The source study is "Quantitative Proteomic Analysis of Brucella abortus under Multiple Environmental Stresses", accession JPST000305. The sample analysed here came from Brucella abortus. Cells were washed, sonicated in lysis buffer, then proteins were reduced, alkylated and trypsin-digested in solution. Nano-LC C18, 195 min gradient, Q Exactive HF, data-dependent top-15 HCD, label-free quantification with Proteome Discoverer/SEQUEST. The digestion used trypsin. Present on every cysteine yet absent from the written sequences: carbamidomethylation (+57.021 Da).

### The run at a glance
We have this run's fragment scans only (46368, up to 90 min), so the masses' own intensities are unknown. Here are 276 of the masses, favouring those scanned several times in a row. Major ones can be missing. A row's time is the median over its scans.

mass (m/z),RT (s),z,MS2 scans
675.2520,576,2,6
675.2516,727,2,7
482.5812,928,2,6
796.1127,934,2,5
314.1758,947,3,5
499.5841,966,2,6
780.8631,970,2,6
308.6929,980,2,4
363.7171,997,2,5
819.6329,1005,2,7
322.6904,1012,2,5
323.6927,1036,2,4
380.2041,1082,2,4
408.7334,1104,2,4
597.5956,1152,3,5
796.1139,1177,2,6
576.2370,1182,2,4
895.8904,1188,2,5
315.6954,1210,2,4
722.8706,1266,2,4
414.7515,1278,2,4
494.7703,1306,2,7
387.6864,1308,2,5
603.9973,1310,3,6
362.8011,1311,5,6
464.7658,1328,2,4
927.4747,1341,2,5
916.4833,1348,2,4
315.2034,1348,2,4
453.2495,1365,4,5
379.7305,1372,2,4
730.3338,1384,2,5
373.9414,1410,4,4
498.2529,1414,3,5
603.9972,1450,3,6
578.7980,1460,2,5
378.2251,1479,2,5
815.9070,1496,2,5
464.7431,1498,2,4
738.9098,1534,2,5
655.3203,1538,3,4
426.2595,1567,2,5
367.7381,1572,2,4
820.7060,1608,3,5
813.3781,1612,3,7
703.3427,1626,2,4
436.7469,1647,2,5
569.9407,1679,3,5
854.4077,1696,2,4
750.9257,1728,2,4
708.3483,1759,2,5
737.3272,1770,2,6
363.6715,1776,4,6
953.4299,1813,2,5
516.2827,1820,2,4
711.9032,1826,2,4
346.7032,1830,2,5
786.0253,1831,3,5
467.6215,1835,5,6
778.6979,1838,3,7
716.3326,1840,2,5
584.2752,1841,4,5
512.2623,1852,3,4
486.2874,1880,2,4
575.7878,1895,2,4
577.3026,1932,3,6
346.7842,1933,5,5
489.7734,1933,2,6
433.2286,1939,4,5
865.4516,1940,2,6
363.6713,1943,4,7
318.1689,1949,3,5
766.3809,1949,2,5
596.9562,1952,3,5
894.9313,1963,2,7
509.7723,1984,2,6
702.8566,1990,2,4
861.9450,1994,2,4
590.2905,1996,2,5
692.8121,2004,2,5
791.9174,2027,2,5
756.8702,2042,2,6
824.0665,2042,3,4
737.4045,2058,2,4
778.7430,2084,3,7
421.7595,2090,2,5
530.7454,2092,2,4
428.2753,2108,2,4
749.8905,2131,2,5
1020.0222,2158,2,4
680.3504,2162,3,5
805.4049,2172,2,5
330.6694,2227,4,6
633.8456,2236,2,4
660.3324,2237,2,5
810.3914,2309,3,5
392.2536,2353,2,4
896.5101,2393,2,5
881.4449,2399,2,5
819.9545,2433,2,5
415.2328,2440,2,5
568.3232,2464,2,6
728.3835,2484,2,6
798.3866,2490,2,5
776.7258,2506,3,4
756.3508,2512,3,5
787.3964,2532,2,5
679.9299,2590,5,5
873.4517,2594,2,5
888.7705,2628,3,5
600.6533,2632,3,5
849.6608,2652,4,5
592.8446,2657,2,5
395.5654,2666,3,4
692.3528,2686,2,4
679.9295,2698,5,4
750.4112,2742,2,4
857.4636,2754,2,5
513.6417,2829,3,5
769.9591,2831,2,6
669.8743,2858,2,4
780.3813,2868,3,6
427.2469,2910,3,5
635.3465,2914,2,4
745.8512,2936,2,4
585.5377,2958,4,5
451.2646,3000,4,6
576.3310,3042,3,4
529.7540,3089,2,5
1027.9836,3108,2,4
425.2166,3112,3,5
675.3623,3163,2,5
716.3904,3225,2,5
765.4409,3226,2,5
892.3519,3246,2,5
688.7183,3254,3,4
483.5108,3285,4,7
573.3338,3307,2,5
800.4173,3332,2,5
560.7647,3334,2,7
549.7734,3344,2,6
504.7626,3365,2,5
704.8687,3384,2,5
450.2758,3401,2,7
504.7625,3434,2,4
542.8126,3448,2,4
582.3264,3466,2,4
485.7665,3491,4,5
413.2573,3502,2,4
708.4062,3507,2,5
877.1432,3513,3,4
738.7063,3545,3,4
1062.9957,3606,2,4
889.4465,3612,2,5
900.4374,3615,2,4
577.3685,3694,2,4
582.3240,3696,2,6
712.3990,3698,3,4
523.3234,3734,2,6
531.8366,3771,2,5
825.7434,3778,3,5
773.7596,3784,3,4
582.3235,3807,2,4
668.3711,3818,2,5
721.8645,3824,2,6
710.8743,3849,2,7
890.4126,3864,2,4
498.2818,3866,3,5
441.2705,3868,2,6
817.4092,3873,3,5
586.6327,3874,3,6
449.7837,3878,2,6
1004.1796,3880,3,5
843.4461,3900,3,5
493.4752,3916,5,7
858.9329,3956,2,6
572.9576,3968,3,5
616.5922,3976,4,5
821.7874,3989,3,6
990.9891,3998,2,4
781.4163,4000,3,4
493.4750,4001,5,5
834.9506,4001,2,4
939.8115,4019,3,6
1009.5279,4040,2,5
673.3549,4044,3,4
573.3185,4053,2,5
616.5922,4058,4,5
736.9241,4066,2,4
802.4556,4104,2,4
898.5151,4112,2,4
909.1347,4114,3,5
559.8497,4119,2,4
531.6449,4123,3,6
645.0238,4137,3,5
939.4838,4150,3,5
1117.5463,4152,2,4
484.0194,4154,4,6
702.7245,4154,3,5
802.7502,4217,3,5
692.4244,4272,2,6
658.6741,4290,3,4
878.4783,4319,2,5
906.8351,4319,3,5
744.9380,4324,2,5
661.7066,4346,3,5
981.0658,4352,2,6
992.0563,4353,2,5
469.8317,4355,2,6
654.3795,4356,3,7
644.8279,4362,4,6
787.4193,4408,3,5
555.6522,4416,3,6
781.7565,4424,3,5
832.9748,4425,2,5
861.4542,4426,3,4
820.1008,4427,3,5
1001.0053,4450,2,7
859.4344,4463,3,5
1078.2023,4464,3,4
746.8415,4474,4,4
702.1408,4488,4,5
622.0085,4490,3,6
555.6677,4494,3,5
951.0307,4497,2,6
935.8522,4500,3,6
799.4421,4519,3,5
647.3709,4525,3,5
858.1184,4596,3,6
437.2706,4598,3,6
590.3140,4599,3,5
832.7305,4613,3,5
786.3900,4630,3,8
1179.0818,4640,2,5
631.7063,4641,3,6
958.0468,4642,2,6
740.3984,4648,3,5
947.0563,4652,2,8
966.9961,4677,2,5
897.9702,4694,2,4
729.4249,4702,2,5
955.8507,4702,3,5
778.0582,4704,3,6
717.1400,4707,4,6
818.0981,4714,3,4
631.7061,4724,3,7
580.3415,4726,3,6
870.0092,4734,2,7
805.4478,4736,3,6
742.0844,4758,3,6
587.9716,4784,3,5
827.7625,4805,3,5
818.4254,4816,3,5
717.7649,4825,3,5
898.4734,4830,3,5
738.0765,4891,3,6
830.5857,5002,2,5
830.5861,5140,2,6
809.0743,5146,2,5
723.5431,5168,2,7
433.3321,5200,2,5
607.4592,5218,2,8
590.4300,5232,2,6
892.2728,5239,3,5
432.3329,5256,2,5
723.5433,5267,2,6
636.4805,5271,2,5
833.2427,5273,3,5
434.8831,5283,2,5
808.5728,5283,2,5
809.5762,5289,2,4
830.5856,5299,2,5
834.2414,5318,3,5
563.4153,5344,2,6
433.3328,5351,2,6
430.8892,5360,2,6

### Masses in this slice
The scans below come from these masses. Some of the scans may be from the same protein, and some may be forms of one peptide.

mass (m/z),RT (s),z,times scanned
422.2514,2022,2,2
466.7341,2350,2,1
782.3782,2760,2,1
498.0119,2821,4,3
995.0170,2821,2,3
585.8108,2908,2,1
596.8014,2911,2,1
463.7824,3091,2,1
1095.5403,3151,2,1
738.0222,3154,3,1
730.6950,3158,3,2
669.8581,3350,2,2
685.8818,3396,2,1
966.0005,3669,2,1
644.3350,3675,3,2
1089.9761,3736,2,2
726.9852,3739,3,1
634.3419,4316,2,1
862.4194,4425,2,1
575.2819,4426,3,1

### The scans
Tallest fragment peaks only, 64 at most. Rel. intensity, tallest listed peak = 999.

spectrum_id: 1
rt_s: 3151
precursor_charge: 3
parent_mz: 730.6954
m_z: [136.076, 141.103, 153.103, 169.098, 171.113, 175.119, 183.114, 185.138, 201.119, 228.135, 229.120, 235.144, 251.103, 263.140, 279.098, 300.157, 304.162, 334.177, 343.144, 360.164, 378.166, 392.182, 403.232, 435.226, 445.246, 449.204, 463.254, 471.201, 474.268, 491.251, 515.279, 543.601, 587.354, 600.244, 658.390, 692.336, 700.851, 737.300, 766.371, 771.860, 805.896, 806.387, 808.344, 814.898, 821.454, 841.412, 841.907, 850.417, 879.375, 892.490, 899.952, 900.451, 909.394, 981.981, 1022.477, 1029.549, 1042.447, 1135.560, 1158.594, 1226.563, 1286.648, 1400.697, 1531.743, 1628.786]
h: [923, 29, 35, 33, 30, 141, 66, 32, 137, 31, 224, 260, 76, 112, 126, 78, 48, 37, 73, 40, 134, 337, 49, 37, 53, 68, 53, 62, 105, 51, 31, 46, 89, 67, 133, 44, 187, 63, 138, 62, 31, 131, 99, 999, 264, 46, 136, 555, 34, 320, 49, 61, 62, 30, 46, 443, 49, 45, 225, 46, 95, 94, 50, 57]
Peak identities:
y1 175.12
y2 304.16
y3 403.23
y4 474.27
y5 587.35
y6 658.39
y7 821.45
y8 892.49
y9 1029.55
y9++ 515.28
y10 1158.59
y11 1286.65
y12 1400.70
y12++ 700.85
y13 1531.74
y13++ 766.37
y14 1628.79
y14++ 814.90
y15++ 850.42
y16++ 899.95
b2 229.12
b3 392.18
b4 491.25
y12-NH3++ 692.34
y14-H2O++ 805.90
y14-NH3++ 806.39
y15-H2O++ 841.41
y15-NH3++ 841.91
a4 463.25
internal AP-CO 141.10
internal AP 169.10
internal VA 171.11
internal YV-CO 235.14
internal DY-CO 251.10
internal YV 263.14
internal DY 279.10
internal AVE 300.16
internal YVA 334.18
internal PMN 343.14
internal DYV 378.17
internal DYVA 449.20
internal PMNQ 471.20
internal PMNQE 600.24
internal PMNQEH 737.30
imm. Y 136.08
y16++ isotope 900.45
Possible peptides:
1. LDYVAPMNQEHAYALAVER - confident
From: NADH-quinone oxidoreductase subunit D (nuoD, Q57DU8)
Probable second peptide in the scan: VGAVLLGDDAQEFK [z=2] - b3 228.14, y8 909.39, y9 1022.48, y10 1135.56

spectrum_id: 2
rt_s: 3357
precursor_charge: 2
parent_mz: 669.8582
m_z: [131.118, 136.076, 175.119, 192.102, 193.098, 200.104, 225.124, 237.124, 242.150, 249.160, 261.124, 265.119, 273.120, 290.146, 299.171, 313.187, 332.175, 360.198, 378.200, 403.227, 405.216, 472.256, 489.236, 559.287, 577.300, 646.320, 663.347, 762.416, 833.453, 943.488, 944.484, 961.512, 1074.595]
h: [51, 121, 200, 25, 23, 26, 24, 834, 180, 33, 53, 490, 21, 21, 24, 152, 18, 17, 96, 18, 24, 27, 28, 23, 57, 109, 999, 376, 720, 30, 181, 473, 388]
Peak identities:
y1 175.12
y2 290.15
y3 403.23
y5 663.35
y5++ 332.18
y6 762.42
y7 833.45
y8 961.51
y9 1074.60
b2 265.12
b3 378.20
b5 577.30
y2-NH3 273.12
y5-NH3 646.32
y8-NH3 944.48
y8-H2O++ 472.26
b4-NH3 489.24
b5-H2O 559.29
a2 237.12
internal QA 200.10
internal LQ 242.15
internal PY 261.12
internal QAV 299.17
internal LQA 313.19
internal YLQ 405.22
imm. Y 136.08
Possible peptides:
1. TYLQAVPYLDR - confident
From: NADH-quinone oxidoreductase subunit D (nuoD, Q57DU8)

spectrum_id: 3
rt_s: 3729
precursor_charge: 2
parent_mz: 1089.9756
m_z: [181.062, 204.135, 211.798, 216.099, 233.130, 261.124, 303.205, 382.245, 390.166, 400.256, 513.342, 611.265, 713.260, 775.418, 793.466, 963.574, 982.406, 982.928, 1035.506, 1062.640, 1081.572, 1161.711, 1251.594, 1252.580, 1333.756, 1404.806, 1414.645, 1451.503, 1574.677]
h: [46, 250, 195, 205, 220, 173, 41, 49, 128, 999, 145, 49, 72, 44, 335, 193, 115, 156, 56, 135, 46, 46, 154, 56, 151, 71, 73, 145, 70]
Peak identities:
y2 204.14
y3 303.21
y4 400.26
y5 513.34
y9 1035.51
y11 1251.59
y12 1414.65
y13 1574.68
b2 216.10
y4-H2O 382.25
internal PY-CO 233.13
internal PY 261.12
internal PYE 390.17
internal PYECY 713.26
Possible peptides:
1. SQPYECYSEMEFDIPVGK - confident
From: NADH-quinone oxidoreductase subunit D (nuoD, Q57DU8)

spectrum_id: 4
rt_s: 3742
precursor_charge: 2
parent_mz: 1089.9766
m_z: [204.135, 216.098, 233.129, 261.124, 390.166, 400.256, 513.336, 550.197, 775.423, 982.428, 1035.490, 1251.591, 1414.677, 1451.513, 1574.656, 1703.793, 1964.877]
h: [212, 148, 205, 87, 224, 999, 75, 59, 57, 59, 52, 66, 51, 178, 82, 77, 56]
Same precursor as scan 3 and at about the same time. Recurring here: that scan's b2, y2, y4, y5, y11 and y13.
Peak identities:
y2 204.14
y4 400.26
y5 513.34
y7 775.42
y11 1251.59
y12 1414.68
y13 1574.66
y16++ 982.43
b2 216.10
internal PY-CO 233.13
internal PY 261.12
internal PYE 390.17
internal PYEC 550.20
Possible peptides:
1. SQPYECYSEMEFDIPVGK - probable
From: NADH-quinone oxidoreductase subunit D (nuoD, Q57DU8)

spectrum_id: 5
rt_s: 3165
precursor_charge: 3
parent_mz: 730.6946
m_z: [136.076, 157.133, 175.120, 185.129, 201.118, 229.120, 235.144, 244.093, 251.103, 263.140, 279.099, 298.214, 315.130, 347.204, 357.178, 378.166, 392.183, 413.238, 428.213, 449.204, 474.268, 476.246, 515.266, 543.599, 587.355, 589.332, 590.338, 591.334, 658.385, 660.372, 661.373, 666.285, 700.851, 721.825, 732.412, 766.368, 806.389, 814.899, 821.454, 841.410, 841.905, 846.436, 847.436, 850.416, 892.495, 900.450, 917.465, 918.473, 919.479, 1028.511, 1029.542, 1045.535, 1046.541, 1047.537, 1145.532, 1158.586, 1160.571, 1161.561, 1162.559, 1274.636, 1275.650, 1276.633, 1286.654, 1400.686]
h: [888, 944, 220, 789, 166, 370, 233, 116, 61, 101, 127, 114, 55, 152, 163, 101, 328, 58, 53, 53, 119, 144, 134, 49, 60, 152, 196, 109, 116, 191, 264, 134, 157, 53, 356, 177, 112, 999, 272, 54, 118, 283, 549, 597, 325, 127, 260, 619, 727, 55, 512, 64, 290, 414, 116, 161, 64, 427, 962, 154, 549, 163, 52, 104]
Same precursor as scan 1 and at about the same time. Shared peaks include that scan's y9, y10, y11, y12, y12++, y13++, y14++ and y15++.
Peak identities:
y1 175.12
y4 474.27
y5 587.36
y6 658.39
y7 821.45
y8 892.50
y9 1029.54
y10 1158.59
y11 1286.65
y12 1400.69
y12++ 700.85
y13++ 766.37
y14++ 814.90
y15++ 850.42
b2 229.12
b3 392.18
y14-NH3++ 806.39
y15-H2O++ 841.41
y15-NH3++ 841.91
internal DYV 378.17
internal DYVA 449.20
imm. Y 136.08
Possible peptides:
1. LDYVAPMNQEHAYALAVER - confident
From: NADH-quinone oxidoreductase subunit D (nuoD, Q57DU8)
Probable second peptide in the scan: AILDQADAALETAR [z=2] - b2 185.13, b3 298.21, y3 347.20, b4 413.24, y4 476.25, y5 589.33, y6 660.37, y8 846.44, y9 917.47, y10 1045.54

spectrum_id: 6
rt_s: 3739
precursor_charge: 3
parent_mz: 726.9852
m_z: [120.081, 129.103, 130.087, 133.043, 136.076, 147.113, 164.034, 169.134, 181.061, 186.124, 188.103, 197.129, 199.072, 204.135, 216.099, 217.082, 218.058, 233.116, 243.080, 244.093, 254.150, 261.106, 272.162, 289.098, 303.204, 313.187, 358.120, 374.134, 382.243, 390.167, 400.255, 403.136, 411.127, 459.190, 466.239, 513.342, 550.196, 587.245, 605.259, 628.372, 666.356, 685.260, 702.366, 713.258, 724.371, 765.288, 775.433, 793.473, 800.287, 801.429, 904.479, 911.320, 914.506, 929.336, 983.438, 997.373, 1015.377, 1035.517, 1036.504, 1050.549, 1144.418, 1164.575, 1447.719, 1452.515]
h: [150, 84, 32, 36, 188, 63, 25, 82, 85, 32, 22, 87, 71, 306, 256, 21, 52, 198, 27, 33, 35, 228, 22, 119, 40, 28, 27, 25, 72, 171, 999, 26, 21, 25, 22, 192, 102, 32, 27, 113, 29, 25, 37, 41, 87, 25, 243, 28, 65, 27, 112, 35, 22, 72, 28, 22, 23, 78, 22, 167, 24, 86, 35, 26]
Same neutral mass as scan 3, at another charge and at about the same time. Recurring here: that scan's b2, y2, y3, y4, y5 and y9.
Peak identities:
y1 147.11
y2 204.14
y3 303.20
y4 400.26
y5 513.34
y6 628.37
y7 775.43
y8 904.48
y9 1035.52
y10 1164.58
b2 216.10
b5 605.26
b6 765.29
b8 1015.38
b9 1144.42
y1-H2O 129.10
y1-NH3 130.09
y2-H2O 186.12
y4-H2O 382.24
b2-NH3 199.07
b4-NH3 459.19
b5-H2O 587.25
b7-NH3 911.32
b8-H2O 997.37
a2 188.10
internal PV-CO 169.13
internal PV 197.13
internal SE 217.08
internal PVG 254.15
internal PYE 390.17
internal PYEC 550.20
internal PYECY 713.26
imm. F 120.08
imm. C(cam) 133.04
imm. Y 136.08
Possible peptides:
1. SQPYECYSEMEFDIPVGK - confident
From: NADH-quinone oxidoreductase subunit D (nuoD, Q57DU8)

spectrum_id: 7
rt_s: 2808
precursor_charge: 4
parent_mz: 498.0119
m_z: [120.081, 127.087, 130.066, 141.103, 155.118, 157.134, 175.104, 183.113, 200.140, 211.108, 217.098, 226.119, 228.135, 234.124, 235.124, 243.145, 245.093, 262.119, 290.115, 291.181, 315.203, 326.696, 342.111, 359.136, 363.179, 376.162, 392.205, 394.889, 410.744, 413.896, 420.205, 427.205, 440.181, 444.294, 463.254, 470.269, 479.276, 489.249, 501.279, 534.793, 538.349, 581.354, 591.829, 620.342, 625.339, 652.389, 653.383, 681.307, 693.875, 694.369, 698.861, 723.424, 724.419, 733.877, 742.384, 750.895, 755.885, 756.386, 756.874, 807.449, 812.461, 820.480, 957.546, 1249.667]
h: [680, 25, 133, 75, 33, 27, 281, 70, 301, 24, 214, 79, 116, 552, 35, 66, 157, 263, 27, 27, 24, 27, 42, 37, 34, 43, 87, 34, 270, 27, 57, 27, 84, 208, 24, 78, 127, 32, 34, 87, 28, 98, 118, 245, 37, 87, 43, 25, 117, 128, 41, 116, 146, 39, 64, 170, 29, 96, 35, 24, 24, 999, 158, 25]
Peak identities:
y4 444.29
y5 581.35
y5++ 291.18
y6 652.39
y6++ 326.70
y7 723.42
y8 820.48
y8++ 410.74
y9 957.55
y9++ 479.28
y11++ 591.83
y11+++ 394.89
y12++ 620.34
y12+++ 413.90
y13++ 693.88
y14++ 750.90
b2 262.12
b3 376.16
b4 489.25
y10-NH3++ 534.79
y14-NH3++ 742.38
b2-NH3 245.09
b3-NH3 359.14
a2 234.12
internal NI-CO 200.14
internal PQ 226.12
internal NI 228.14
internal PQH 363.18
imm. F 120.08
Possible peptides:
1. NFNINFGPQHPAAHGVLR - confident
From: NADH-quinone oxidoreductase subunit D (nuoD, Q57DU8)

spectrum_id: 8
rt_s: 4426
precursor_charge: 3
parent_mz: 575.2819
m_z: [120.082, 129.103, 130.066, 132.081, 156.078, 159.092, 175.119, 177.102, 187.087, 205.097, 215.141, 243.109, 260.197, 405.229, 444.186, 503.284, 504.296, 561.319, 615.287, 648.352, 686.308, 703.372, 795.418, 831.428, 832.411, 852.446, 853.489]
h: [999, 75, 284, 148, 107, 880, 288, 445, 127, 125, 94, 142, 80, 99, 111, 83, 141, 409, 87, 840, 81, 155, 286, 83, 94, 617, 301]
Peak identities:
y1 175.12
y3 405.23
y4 504.30
y5 561.32
y6 648.35
y7 795.42
y8 852.45
b6 686.31
a2 215.14
internal GF-CO 177.10
internal GF 205.10
internal DAWA 444.19
imm. F 120.08
imm. W 159.09
Possible peptides:
1. LEDAWAWGFSGVMVR - confident
From: NADH-quinone oxidoreductase subunit D (nuoD, Q57DU8)

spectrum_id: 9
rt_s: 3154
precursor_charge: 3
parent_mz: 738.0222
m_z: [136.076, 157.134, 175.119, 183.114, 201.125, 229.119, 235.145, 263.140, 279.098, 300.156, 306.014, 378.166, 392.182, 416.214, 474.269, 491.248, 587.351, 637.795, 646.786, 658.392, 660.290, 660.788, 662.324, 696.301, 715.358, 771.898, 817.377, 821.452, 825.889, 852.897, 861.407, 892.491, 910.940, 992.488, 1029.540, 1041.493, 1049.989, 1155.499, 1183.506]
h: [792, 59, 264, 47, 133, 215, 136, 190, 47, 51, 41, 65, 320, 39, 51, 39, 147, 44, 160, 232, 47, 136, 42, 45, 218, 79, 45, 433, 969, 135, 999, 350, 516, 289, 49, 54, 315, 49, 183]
Against scan 1, the neutral mass is about 21.98 Da heavier. Shared peaks include that scan's b4, y1, y4, y5, y6, y7, y8 and y9. Shifted by that mass, divided by the ion's charge: that scan's y14++ to 825.89, y15++ to 861.41, y16++ to 910.94.
Peak identities:
y1 175.12
y4 474.27
y5 587.35
y6 658.39
y7 821.45
y8 892.49
y9 1029.54
y14++ 825.89
y15++ 861.41
y16++ 910.94
y18++ 1049.99
b2 229.12
b3 392.18
b4 491.25
b10 1183.51
b11++ 660.79
b12++ 696.30
y14-NH3++ 817.38
y15-NH3++ 852.90
a2 201.13
internal YV-CO 235.15
internal YV 263.14
internal DY 279.10
internal AVE 300.16
internal DYV 378.17
imm. Y 136.08
Possible peptides:
1. LDYVAPMNQEHAYALAVER, carrying a sodium ion in place of a proton (+21.982 Da) at an undetermined site - probable
From: NADH-quinone oxidoreductase subunit D (nuoD, Q57DU8)

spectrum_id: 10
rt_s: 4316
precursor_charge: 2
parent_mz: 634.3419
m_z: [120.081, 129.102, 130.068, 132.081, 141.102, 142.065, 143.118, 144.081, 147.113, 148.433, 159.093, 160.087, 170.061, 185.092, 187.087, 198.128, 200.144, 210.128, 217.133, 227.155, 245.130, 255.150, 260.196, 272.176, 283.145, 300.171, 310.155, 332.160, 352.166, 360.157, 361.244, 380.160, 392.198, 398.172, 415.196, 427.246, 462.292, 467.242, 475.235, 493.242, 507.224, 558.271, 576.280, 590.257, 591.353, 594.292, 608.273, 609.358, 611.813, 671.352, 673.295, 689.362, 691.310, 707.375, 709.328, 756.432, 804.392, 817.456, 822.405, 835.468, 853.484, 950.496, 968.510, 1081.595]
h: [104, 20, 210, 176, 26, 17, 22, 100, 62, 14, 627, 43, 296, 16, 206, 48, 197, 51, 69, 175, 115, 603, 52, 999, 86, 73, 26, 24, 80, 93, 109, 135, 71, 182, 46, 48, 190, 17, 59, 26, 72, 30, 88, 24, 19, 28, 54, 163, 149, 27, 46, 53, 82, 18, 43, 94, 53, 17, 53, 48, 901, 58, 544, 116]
Peak identities:
y1 147.11
y2 260.20
y3 361.24
y4 462.29
y5 609.36
y6 756.43
y7 853.48
y7++ 427.25
y8 968.51
y9 1081.60
b2 300.17
b3 415.20
y1-H2O 129.10
y5-H2O 591.35
y7-H2O 835.47
y8-H2O 950.50
a2 272.18
internal PF-CO 217.13
internal PF 245.13
internal DPF 360.16
internal PFF 392.20
internal PFFT 493.24
internal DPFF 507.22
internal PFFTT 594.29
internal PFFTTL 707.38
imm. F 120.08
imm. W 159.09
Possible peptides:
1. WIDPFFTTLK - confident
From: NADH-quinone oxidoreductase subunit D (nuoD, Q57DU8)

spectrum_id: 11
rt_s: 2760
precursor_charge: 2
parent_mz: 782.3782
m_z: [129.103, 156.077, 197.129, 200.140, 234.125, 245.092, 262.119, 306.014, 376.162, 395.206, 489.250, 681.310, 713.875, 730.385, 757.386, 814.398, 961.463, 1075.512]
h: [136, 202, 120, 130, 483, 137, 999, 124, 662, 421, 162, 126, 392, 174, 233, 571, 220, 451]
Against scan 7, the neutral mass is about 425.28 Da lighter. The peaks in common include scan 7's b2, b3 and b4. Moved by the same mass: scan 7's y5 to 156.08 (y1 here), y8 to 395.21 (y4 here).
Peak identities:
y1 156.08
y4 395.21
y7 757.39
y8 814.40
y9 961.46
y10 1075.51
b2 262.12
b3 376.16
b4 489.25
b2-NH3 245.09
a2 234.13
Possible peptides:
1. NFNINFGPQHPAAH - confident
From: NADH-quinone oxidoreductase subunit D (nuoD, Q57DU8)

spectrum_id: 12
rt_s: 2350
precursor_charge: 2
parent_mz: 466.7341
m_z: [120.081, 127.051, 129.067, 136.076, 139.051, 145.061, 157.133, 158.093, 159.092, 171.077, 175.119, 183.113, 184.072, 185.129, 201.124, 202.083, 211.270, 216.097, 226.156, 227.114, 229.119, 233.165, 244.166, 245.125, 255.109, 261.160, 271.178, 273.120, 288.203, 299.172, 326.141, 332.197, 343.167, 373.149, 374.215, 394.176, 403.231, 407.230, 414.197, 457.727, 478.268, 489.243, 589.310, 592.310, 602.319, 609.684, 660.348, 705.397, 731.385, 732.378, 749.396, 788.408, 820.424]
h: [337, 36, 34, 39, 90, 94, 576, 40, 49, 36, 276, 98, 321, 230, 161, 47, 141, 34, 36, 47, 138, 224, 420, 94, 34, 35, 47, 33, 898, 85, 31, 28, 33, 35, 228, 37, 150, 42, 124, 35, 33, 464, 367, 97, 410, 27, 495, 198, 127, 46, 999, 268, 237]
Peak identities:
y1 175.12
y2 288.20
y3 403.23
y4 589.31
y5 660.35
y6 731.39
y7 788.41
b2 145.06
b3 202.08
b4 273.12
y1-NH3 158.09
y2-NH3 271.18
b2-H2O 127.05
b3-H2O 184.07
b4-H2O 255.11
a4 245.13
precursor-H2O++ 457.73
internal SGA 216.10
internal AWD 373.15
imm. W 159.09
Possible peptides:
1. GSGAAWDLR - confident
From: NADH-quinone oxidoreductase subunit D (nuoD, Q57DU8)
Probable second peptide in the scan: AIFIDQAR [z=2] - b2 185.13, b3 332.20, y3 374.22, y4 489.24, y6 749.40

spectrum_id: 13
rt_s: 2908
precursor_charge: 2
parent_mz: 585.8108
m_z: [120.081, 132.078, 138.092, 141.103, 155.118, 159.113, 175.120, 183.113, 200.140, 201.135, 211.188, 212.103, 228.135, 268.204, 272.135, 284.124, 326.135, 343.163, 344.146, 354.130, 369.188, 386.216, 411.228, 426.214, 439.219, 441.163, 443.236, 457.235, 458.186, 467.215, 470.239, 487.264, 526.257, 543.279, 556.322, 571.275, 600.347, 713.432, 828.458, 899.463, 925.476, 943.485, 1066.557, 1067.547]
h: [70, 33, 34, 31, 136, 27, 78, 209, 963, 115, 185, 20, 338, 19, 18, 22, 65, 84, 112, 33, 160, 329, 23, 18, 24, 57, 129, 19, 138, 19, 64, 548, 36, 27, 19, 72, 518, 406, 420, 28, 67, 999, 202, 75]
Peak identities:
y1 175.12
y3 386.22
y4 487.26
y5 600.35
y6 713.43
y7 828.46
y8 943.49
b2 228.14
b3 343.16
b4 458.19
b5 571.28
y2-NH3 272.14
y3-NH3 369.19
y4-NH3 470.24
y8-H2O 925.48
b3-NH3 326.14
b4-NH3 441.16
a2 200.14
a5 543.28
internal PN 212.10
internal LDD 344.15
Possible peptides:
1. NLDDLITPNR - confident
From: NADH-quinone oxidoreductase subunit D (nuoD, Q57DU8)

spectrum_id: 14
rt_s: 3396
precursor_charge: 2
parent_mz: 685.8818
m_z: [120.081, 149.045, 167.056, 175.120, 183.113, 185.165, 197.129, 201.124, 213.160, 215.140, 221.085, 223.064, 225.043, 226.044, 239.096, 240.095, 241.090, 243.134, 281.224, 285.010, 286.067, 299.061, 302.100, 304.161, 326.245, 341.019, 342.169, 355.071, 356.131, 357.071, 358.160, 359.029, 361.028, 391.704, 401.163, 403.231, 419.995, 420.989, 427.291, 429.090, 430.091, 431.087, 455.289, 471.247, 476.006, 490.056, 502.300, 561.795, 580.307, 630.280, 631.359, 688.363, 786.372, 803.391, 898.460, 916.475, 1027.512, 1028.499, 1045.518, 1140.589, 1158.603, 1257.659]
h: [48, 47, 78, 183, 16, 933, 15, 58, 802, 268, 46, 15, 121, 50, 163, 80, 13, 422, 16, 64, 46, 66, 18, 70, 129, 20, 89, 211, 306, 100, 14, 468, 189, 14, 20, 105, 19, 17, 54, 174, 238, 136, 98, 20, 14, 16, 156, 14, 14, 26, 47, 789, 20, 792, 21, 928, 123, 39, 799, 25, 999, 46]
Peak identities:
y1 175.12
y2 304.16
y3 403.23
y4 502.30
y6 688.36
y7 803.39
y8 916.48
y9 1045.52
y10 1158.60
b2 213.16
b3 326.25
b4 455.29
y7-NH3 786.37
y8-H2O 898.46
y9-H2O 1027.51
y9-NH3 1028.50
y10-H2O 1140.59
a2 185.17
a4 427.29
internal LE-CO 215.14
internal LE 243.13
internal DGE 302.10
internal ELD 358.16
internal LELD 471.25
Possible peptides:
1. LVLELDGEVVER - confident
From: NADH-quinone oxidoreductase subunit D (nuoD, Q57DU8)

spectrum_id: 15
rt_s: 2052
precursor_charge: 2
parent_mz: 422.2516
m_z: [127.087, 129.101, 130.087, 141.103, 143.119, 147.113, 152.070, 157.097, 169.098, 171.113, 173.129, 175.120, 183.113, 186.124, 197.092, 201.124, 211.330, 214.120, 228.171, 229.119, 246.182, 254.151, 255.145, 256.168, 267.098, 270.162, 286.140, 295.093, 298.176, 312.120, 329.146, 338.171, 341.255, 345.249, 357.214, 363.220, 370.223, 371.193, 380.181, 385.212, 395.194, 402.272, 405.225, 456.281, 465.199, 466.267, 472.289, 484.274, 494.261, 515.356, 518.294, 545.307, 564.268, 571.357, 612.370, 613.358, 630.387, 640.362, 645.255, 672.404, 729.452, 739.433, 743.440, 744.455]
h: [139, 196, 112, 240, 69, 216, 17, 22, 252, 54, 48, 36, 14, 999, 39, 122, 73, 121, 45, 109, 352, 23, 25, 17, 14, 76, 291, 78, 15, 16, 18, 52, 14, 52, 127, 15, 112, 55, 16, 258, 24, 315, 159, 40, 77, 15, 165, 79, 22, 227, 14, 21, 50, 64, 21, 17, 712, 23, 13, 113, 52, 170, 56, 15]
Peak identities:
y1 147.11
y2 246.18
y3 345.25
y4 402.27
y5 515.36
y6 630.39
y7 729.45
b2 214.12
b3 329.15
y1-NH3 130.09
y2-H2O 228.17
y6-H2O 612.37
y6-NH3 613.36
b2-NH3 197.09
b3-NH3 312.12
a2 186.12
internal GV 157.10
internal DI-CO 201.12
internal DI 229.12
internal GVV 256.17
internal DIG 286.14
internal VDIG 385.21
Possible peptides:
1. NVDIGVVK - confident
From: NADH-quinone oxidoreductase subunit D (nuoD, Q57DU8)
Probable second peptide in the scan: VATVSLPR [z=2] - b2 171.11, y1 175.12, y4 472.29, y5 571.36, y6 672.40, y7 743.44

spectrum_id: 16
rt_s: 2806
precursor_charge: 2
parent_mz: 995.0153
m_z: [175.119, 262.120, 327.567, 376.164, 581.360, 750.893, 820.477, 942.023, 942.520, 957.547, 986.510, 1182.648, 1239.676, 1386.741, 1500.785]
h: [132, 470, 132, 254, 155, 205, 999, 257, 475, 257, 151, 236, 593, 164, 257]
The same neutral mass as scan 7, in a different charge state and at about the same time. Shared peaks include scan 7's b2, b3, y5, y8, y9 and y14++.
Peak identities:
y1 175.12
y5 581.36
y8 820.48
y9 957.55
y11 1182.65
y12 1239.68
y13 1386.74
y14 1500.79
y14++ 750.89
b2 262.12
b3 376.16
precursor-NH3++ 986.51
Possible peptides:
1. NFNINFGPQHPAAHGVLR - confident
From: NADH-quinone oxidoreductase subunit D (nuoD, Q57DU8)

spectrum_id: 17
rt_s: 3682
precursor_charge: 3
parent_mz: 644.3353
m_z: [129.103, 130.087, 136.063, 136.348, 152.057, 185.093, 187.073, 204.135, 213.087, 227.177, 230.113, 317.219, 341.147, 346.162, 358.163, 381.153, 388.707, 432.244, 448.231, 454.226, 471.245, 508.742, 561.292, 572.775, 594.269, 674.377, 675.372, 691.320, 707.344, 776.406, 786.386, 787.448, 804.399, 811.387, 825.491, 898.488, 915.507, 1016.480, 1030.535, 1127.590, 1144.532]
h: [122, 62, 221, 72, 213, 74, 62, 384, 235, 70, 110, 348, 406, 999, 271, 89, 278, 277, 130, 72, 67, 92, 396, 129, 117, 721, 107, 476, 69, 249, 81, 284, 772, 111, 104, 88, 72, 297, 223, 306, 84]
Peak identities:
y2 204.14
y3 317.22
y4 432.24
y5 561.29
y6 674.38
y7 787.45
y8 915.51
y9 1030.54
y10 1127.59
b5 448.23
b7 691.32
b7++ 346.16
b8 804.40
b10 1016.48
b10++ 508.74
b11 1144.53
b11++ 572.78
y1-H2O 129.10
y1-NH3 130.09
y8-NH3 898.49
b8-H2O 786.39
a8 776.41
internal PD-CO 185.09
internal PD 213.09
internal LI 227.18
internal PDQ 341.15
internal IED 358.16
internal HQD 381.15
internal QDLP 454.23
internal LIED 471.25
Possible peptides:
1. PGGVHQDLPDQLIEDIGK - confident
From: NADH-quinone oxidoreductase subunit D (nuoD, Q57DU8)

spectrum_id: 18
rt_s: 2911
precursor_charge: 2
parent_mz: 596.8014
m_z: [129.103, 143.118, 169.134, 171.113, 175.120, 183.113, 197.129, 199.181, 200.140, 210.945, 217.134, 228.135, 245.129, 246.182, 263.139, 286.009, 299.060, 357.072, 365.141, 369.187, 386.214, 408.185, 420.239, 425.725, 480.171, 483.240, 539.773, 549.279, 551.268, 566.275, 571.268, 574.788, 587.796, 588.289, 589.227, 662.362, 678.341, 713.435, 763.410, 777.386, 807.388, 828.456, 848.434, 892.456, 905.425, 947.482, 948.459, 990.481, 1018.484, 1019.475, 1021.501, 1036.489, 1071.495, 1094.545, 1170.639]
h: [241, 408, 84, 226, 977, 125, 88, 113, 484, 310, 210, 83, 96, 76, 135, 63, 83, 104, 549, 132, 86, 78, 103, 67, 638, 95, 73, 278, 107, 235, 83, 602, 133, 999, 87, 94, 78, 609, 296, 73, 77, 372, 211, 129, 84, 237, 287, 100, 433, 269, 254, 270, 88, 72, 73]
Compared with scan 13, the neutral mass is about 21.98 Da heavier. Shared peaks include scan 13's b2, y1, y3, y6 and y7. Shifted by that mass: scan 13's b3 to 365.14, b4 to 480.17.
Peak identities:
y1 175.12
y3 386.21
y6 713.44
y7 828.46
y8++ 483.24
y9++ 539.77
b2 228.14
b3 365.14
b4 480.17
b7 807.39
b9 1018.48
y3-NH3 369.19
a2 200.14
precursor-H2O++ 587.80
precursor-NH3++ 588.29
Possible peptides:
1. NLDDLITPNR with a sodium ion in place of a proton (+21.982 Da); the site is not settled - probable
From: NADH-quinone oxidoreductase subunit D (nuoD, Q57DU8)

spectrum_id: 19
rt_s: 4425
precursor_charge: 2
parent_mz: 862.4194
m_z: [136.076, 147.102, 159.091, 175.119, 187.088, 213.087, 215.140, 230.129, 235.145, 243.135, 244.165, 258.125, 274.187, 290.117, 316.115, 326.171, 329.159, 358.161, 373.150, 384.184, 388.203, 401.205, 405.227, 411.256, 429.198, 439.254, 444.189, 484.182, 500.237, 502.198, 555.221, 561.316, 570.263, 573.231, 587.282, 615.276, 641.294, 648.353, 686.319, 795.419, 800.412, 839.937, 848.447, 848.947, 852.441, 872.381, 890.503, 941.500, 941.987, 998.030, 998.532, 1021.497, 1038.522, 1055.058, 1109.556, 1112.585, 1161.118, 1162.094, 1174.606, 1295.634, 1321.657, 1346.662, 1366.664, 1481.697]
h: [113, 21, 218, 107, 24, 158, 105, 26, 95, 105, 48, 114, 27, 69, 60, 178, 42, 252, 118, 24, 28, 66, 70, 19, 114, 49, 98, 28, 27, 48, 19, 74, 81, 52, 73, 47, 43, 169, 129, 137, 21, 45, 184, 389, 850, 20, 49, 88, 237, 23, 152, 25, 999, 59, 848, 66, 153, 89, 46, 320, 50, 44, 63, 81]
The same neutral mass as scan 8, at another charge and at about the same time. The peaks in common include scan 8's b6, y1, y3, y5, y6, y7 and y8.
Peak identities:
y1 175.12
y2 274.19
y3 405.23
y5 561.32
y6 648.35
y7 795.42
y8 852.44
y9 1038.52
y10 1109.56
y11 1295.63
y12 1366.66
y13 1481.70
b2 243.14
b3 358.16
b4 429.20
b5 615.28
b6 686.32
y3-NH3 388.20
y9-NH3 1021.50
a2 215.14
a4 401.21
a5 587.28
internal AW-CO 230.13
internal AW 258.13
internal EDA 316.12
internal AWA 329.16
internal DAW 373.15
internal DAWA 444.19
imm. W 159.09
Possible peptides:
1. LEDAWAWGFSGVMVR - confident
From: NADH-quinone oxidoreductase subunit D (nuoD, Q57DU8)

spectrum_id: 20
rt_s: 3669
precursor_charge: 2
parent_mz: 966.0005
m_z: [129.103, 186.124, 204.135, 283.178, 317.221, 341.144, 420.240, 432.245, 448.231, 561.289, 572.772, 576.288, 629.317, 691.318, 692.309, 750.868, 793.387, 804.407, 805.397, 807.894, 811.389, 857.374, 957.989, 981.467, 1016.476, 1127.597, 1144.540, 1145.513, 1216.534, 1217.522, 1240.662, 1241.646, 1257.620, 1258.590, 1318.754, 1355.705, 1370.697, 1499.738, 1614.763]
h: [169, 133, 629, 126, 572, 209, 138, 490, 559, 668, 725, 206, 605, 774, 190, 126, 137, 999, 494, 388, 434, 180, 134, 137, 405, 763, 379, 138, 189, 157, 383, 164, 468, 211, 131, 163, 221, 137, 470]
Same neutral mass as scan 17, in a different charge state and at about the same time. Recurring here: scan 17's b10, b11, b11++, y2, y3, y4, y5 and y10.
Peak identities:
y2 204.14
y3 317.22
y4 432.25
y5 561.29
y10 1127.60
y11 1240.66
y12 1355.71
b5 448.23
b6 576.29
b7 691.32
b8 804.41
b10 1016.48
b11 1144.54
b11++ 572.77
b12 1257.62
b12++ 629.32
b13 1370.70
b14 1499.74
b15 1614.76
b15++ 807.89
y1-H2O 129.10
y2-H2O 186.12
internal PDQ 341.14
Possible peptides:
1. PGGVHQDLPDQLIEDIGK - confident
From: NADH-quinone oxidoreductase subunit D (nuoD, Q57DU8)

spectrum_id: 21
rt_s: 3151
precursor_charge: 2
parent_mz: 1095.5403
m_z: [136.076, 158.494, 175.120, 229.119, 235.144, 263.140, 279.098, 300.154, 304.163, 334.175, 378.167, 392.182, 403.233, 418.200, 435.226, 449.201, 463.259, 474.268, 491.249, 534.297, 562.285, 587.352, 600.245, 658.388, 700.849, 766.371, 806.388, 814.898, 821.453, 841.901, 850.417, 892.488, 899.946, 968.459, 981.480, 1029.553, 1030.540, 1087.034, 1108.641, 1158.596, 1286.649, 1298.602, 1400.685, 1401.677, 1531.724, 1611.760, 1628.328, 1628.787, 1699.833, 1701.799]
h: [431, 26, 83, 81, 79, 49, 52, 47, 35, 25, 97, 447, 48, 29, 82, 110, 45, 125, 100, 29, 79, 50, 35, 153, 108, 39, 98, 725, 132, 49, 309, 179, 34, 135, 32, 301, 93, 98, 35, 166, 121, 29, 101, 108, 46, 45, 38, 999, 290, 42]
The same neutral mass as scan 1, at another charge and at about the same time. Shared peaks include scan 1's y12, y12++, y13, y13++, y14, y14++, y15++ and y16++.
Peak identities:
y1 175.12
y2 304.16
y3 403.23
y4 474.27
y5 587.35
y6 658.39
y7 821.45
y8 892.49
y9 1029.55
y10 1158.60
y11 1286.65
y12 1400.69
y12++ 700.85
y13 1531.72
y13++ 766.37
y14 1628.79
y14++ 814.90
y15 1699.83
y15++ 850.42
y16++ 899.95
y17++ 981.48
b2 229.12
b3 392.18
b4 491.25
b5 562.29
b11 1298.60
y14-NH3 1611.76
y14-NH3++ 806.39
y15-NH3++ 841.90
a4 463.26
a5 534.30
precursor-NH3++ 1087.03
internal YV-CO 235.14
internal YV 263.14
internal DY 279.10
internal AVE 300.15
internal YVA 334.18
internal DYV 378.17
internal DYVA 449.20
internal PMNQE 600.25
imm. Y 136.08
y12 isotope 1401.68
Possible peptides:
1. LDYVAPMNQEHAYALAVER - confident
From: NADH-quinone oxidoreductase subunit D (nuoD, Q57DU8)

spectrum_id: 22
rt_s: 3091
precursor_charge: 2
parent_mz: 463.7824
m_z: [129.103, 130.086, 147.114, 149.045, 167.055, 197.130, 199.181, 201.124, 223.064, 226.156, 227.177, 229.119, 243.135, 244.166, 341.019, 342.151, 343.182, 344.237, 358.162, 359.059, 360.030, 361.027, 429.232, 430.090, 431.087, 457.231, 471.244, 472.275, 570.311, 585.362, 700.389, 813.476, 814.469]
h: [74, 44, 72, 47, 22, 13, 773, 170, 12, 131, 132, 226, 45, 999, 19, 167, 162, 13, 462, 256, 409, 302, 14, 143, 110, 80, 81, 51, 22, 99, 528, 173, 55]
Peak identities:
y1 147.11
y2 244.17
y4 472.28
y5 585.36
y6 700.39
y7 813.48
b2 227.18
y1-H2O 129.10
y1-NH3 130.09
y2-H2O 226.16
a2 199.18
internal VP 197.13
internal LD-CO 201.12
internal LD 229.12
internal IE 243.14
internal DIE 358.16
internal DIEV 457.23
internal LDIE 471.24
Possible peptides:
1. LLDIEVPK - confident
From: NADH-quinone oxidoreductase subunit D (nuoD, Q57DU8)

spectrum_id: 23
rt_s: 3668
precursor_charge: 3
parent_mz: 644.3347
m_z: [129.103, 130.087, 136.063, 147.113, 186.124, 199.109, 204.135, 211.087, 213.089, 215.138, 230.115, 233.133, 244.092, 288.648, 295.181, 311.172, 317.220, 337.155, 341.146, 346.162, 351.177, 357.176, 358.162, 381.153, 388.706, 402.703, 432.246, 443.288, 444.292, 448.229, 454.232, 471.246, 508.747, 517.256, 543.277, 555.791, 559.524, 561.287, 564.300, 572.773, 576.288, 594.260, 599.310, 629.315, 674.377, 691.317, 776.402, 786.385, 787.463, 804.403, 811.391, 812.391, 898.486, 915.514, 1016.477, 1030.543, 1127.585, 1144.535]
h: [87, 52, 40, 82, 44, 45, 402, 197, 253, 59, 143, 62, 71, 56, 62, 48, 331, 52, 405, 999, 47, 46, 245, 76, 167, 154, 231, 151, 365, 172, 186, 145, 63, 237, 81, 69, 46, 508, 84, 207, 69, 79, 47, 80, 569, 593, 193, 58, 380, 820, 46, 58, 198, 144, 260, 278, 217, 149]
Same precursor as scan 17 and at about the same time. The peaks in common include that scan's y3, y4, y5, y6, y7, y8, y9 and y10.
Peak identities:
y1 147.11
y2 204.14
y3 317.22
y4 432.25
y5 561.29
y6 674.38
y7 787.46
y8 915.51
y9 1030.54
y10 1127.59
y10++ 564.30
b4 311.17
b5 448.23
b6 576.29
b6++ 288.65
b7 691.32
b7++ 346.16
b8 804.40
b8++ 402.70
b10 1016.48
b10++ 508.75
b11 1144.54
b11++ 572.77
b12++ 629.32
y1-H2O 129.10
y1-NH3 130.09
y2-H2O 186.12
y5-H2O 543.28
y8-NH3 898.49
y10-NH3++ 555.79
b7-H2O++ 337.16
b8-H2O 786.39
a8 776.40
internal PD 213.09
internal QD 244.09
internal PDQ 341.15
internal GGVH 351.18
internal QDL 357.18
internal IED 358.16
internal HQD 381.15
internal QDLP 454.23
internal LIED 471.25
Possible peptides:
1. PGGVHQDLPDQLIEDIGK - confident
From: NADH-quinone oxidoreductase subunit D (nuoD, Q57DU8)

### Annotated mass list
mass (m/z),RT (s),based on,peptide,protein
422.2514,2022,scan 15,NVDIGVVK,nuoD
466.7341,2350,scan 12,GSGAAWDLR,nuoD
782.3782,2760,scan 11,NFNINFGPQHPAAH,nuoD
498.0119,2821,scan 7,NFNINFGPQHPAAHGVLR,nuoD
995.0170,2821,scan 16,NFNINFGPQHPAAHGVLR,nuoD
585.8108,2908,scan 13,NLDDLITPNR,nuoD
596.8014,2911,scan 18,"NLDDLITPNR plus a sodium ion in place of a proton (+21.982 Da), site not determined",nuoD
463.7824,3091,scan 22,LLDIEVPK,nuoD
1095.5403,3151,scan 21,LDYVAPMNQEHAYALAVER,nuoD
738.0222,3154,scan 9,"LDYVAPMNQEHAYALAVER plus a sodium ion in place of a proton (+21.982 Da), site not determined",nuoD
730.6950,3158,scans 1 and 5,LDYVAPMNQEHAYALAVER,nuoD
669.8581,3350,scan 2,TYLQAVPYLDR,nuoD
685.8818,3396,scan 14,LVLELDGEVVER,nuoD
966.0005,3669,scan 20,PGGVHQDLPDQLIEDIGK,nuoD
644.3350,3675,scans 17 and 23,PGGVHQDLPDQLIEDIGK,nuoD
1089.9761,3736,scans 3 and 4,SQPYECYSEMEFDIPVGK,nuoD
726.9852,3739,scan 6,SQPYECYSEMEFDIPVGK,nuoD
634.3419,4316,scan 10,WIDPFFTTLK,nuoD
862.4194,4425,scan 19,LEDAWAWGFSGVMVR,nuoD
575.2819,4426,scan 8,LEDAWAWGFSGVMVR,nuoD

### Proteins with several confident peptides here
- Scans 1, 2, 3, 4, 5, 6, 7, 8, 9, 10, 11, 12, 13, 14, 15, 16, 17, 18, 19, 20, 21, 22 and 23: 13 peptides of NADH-quinone oxidoreductase subunit D (nuoD, Q57DU8). These scans cover residues 8-37, 57-94, 158-195, 201-232 and 234-251 of its 396 residues.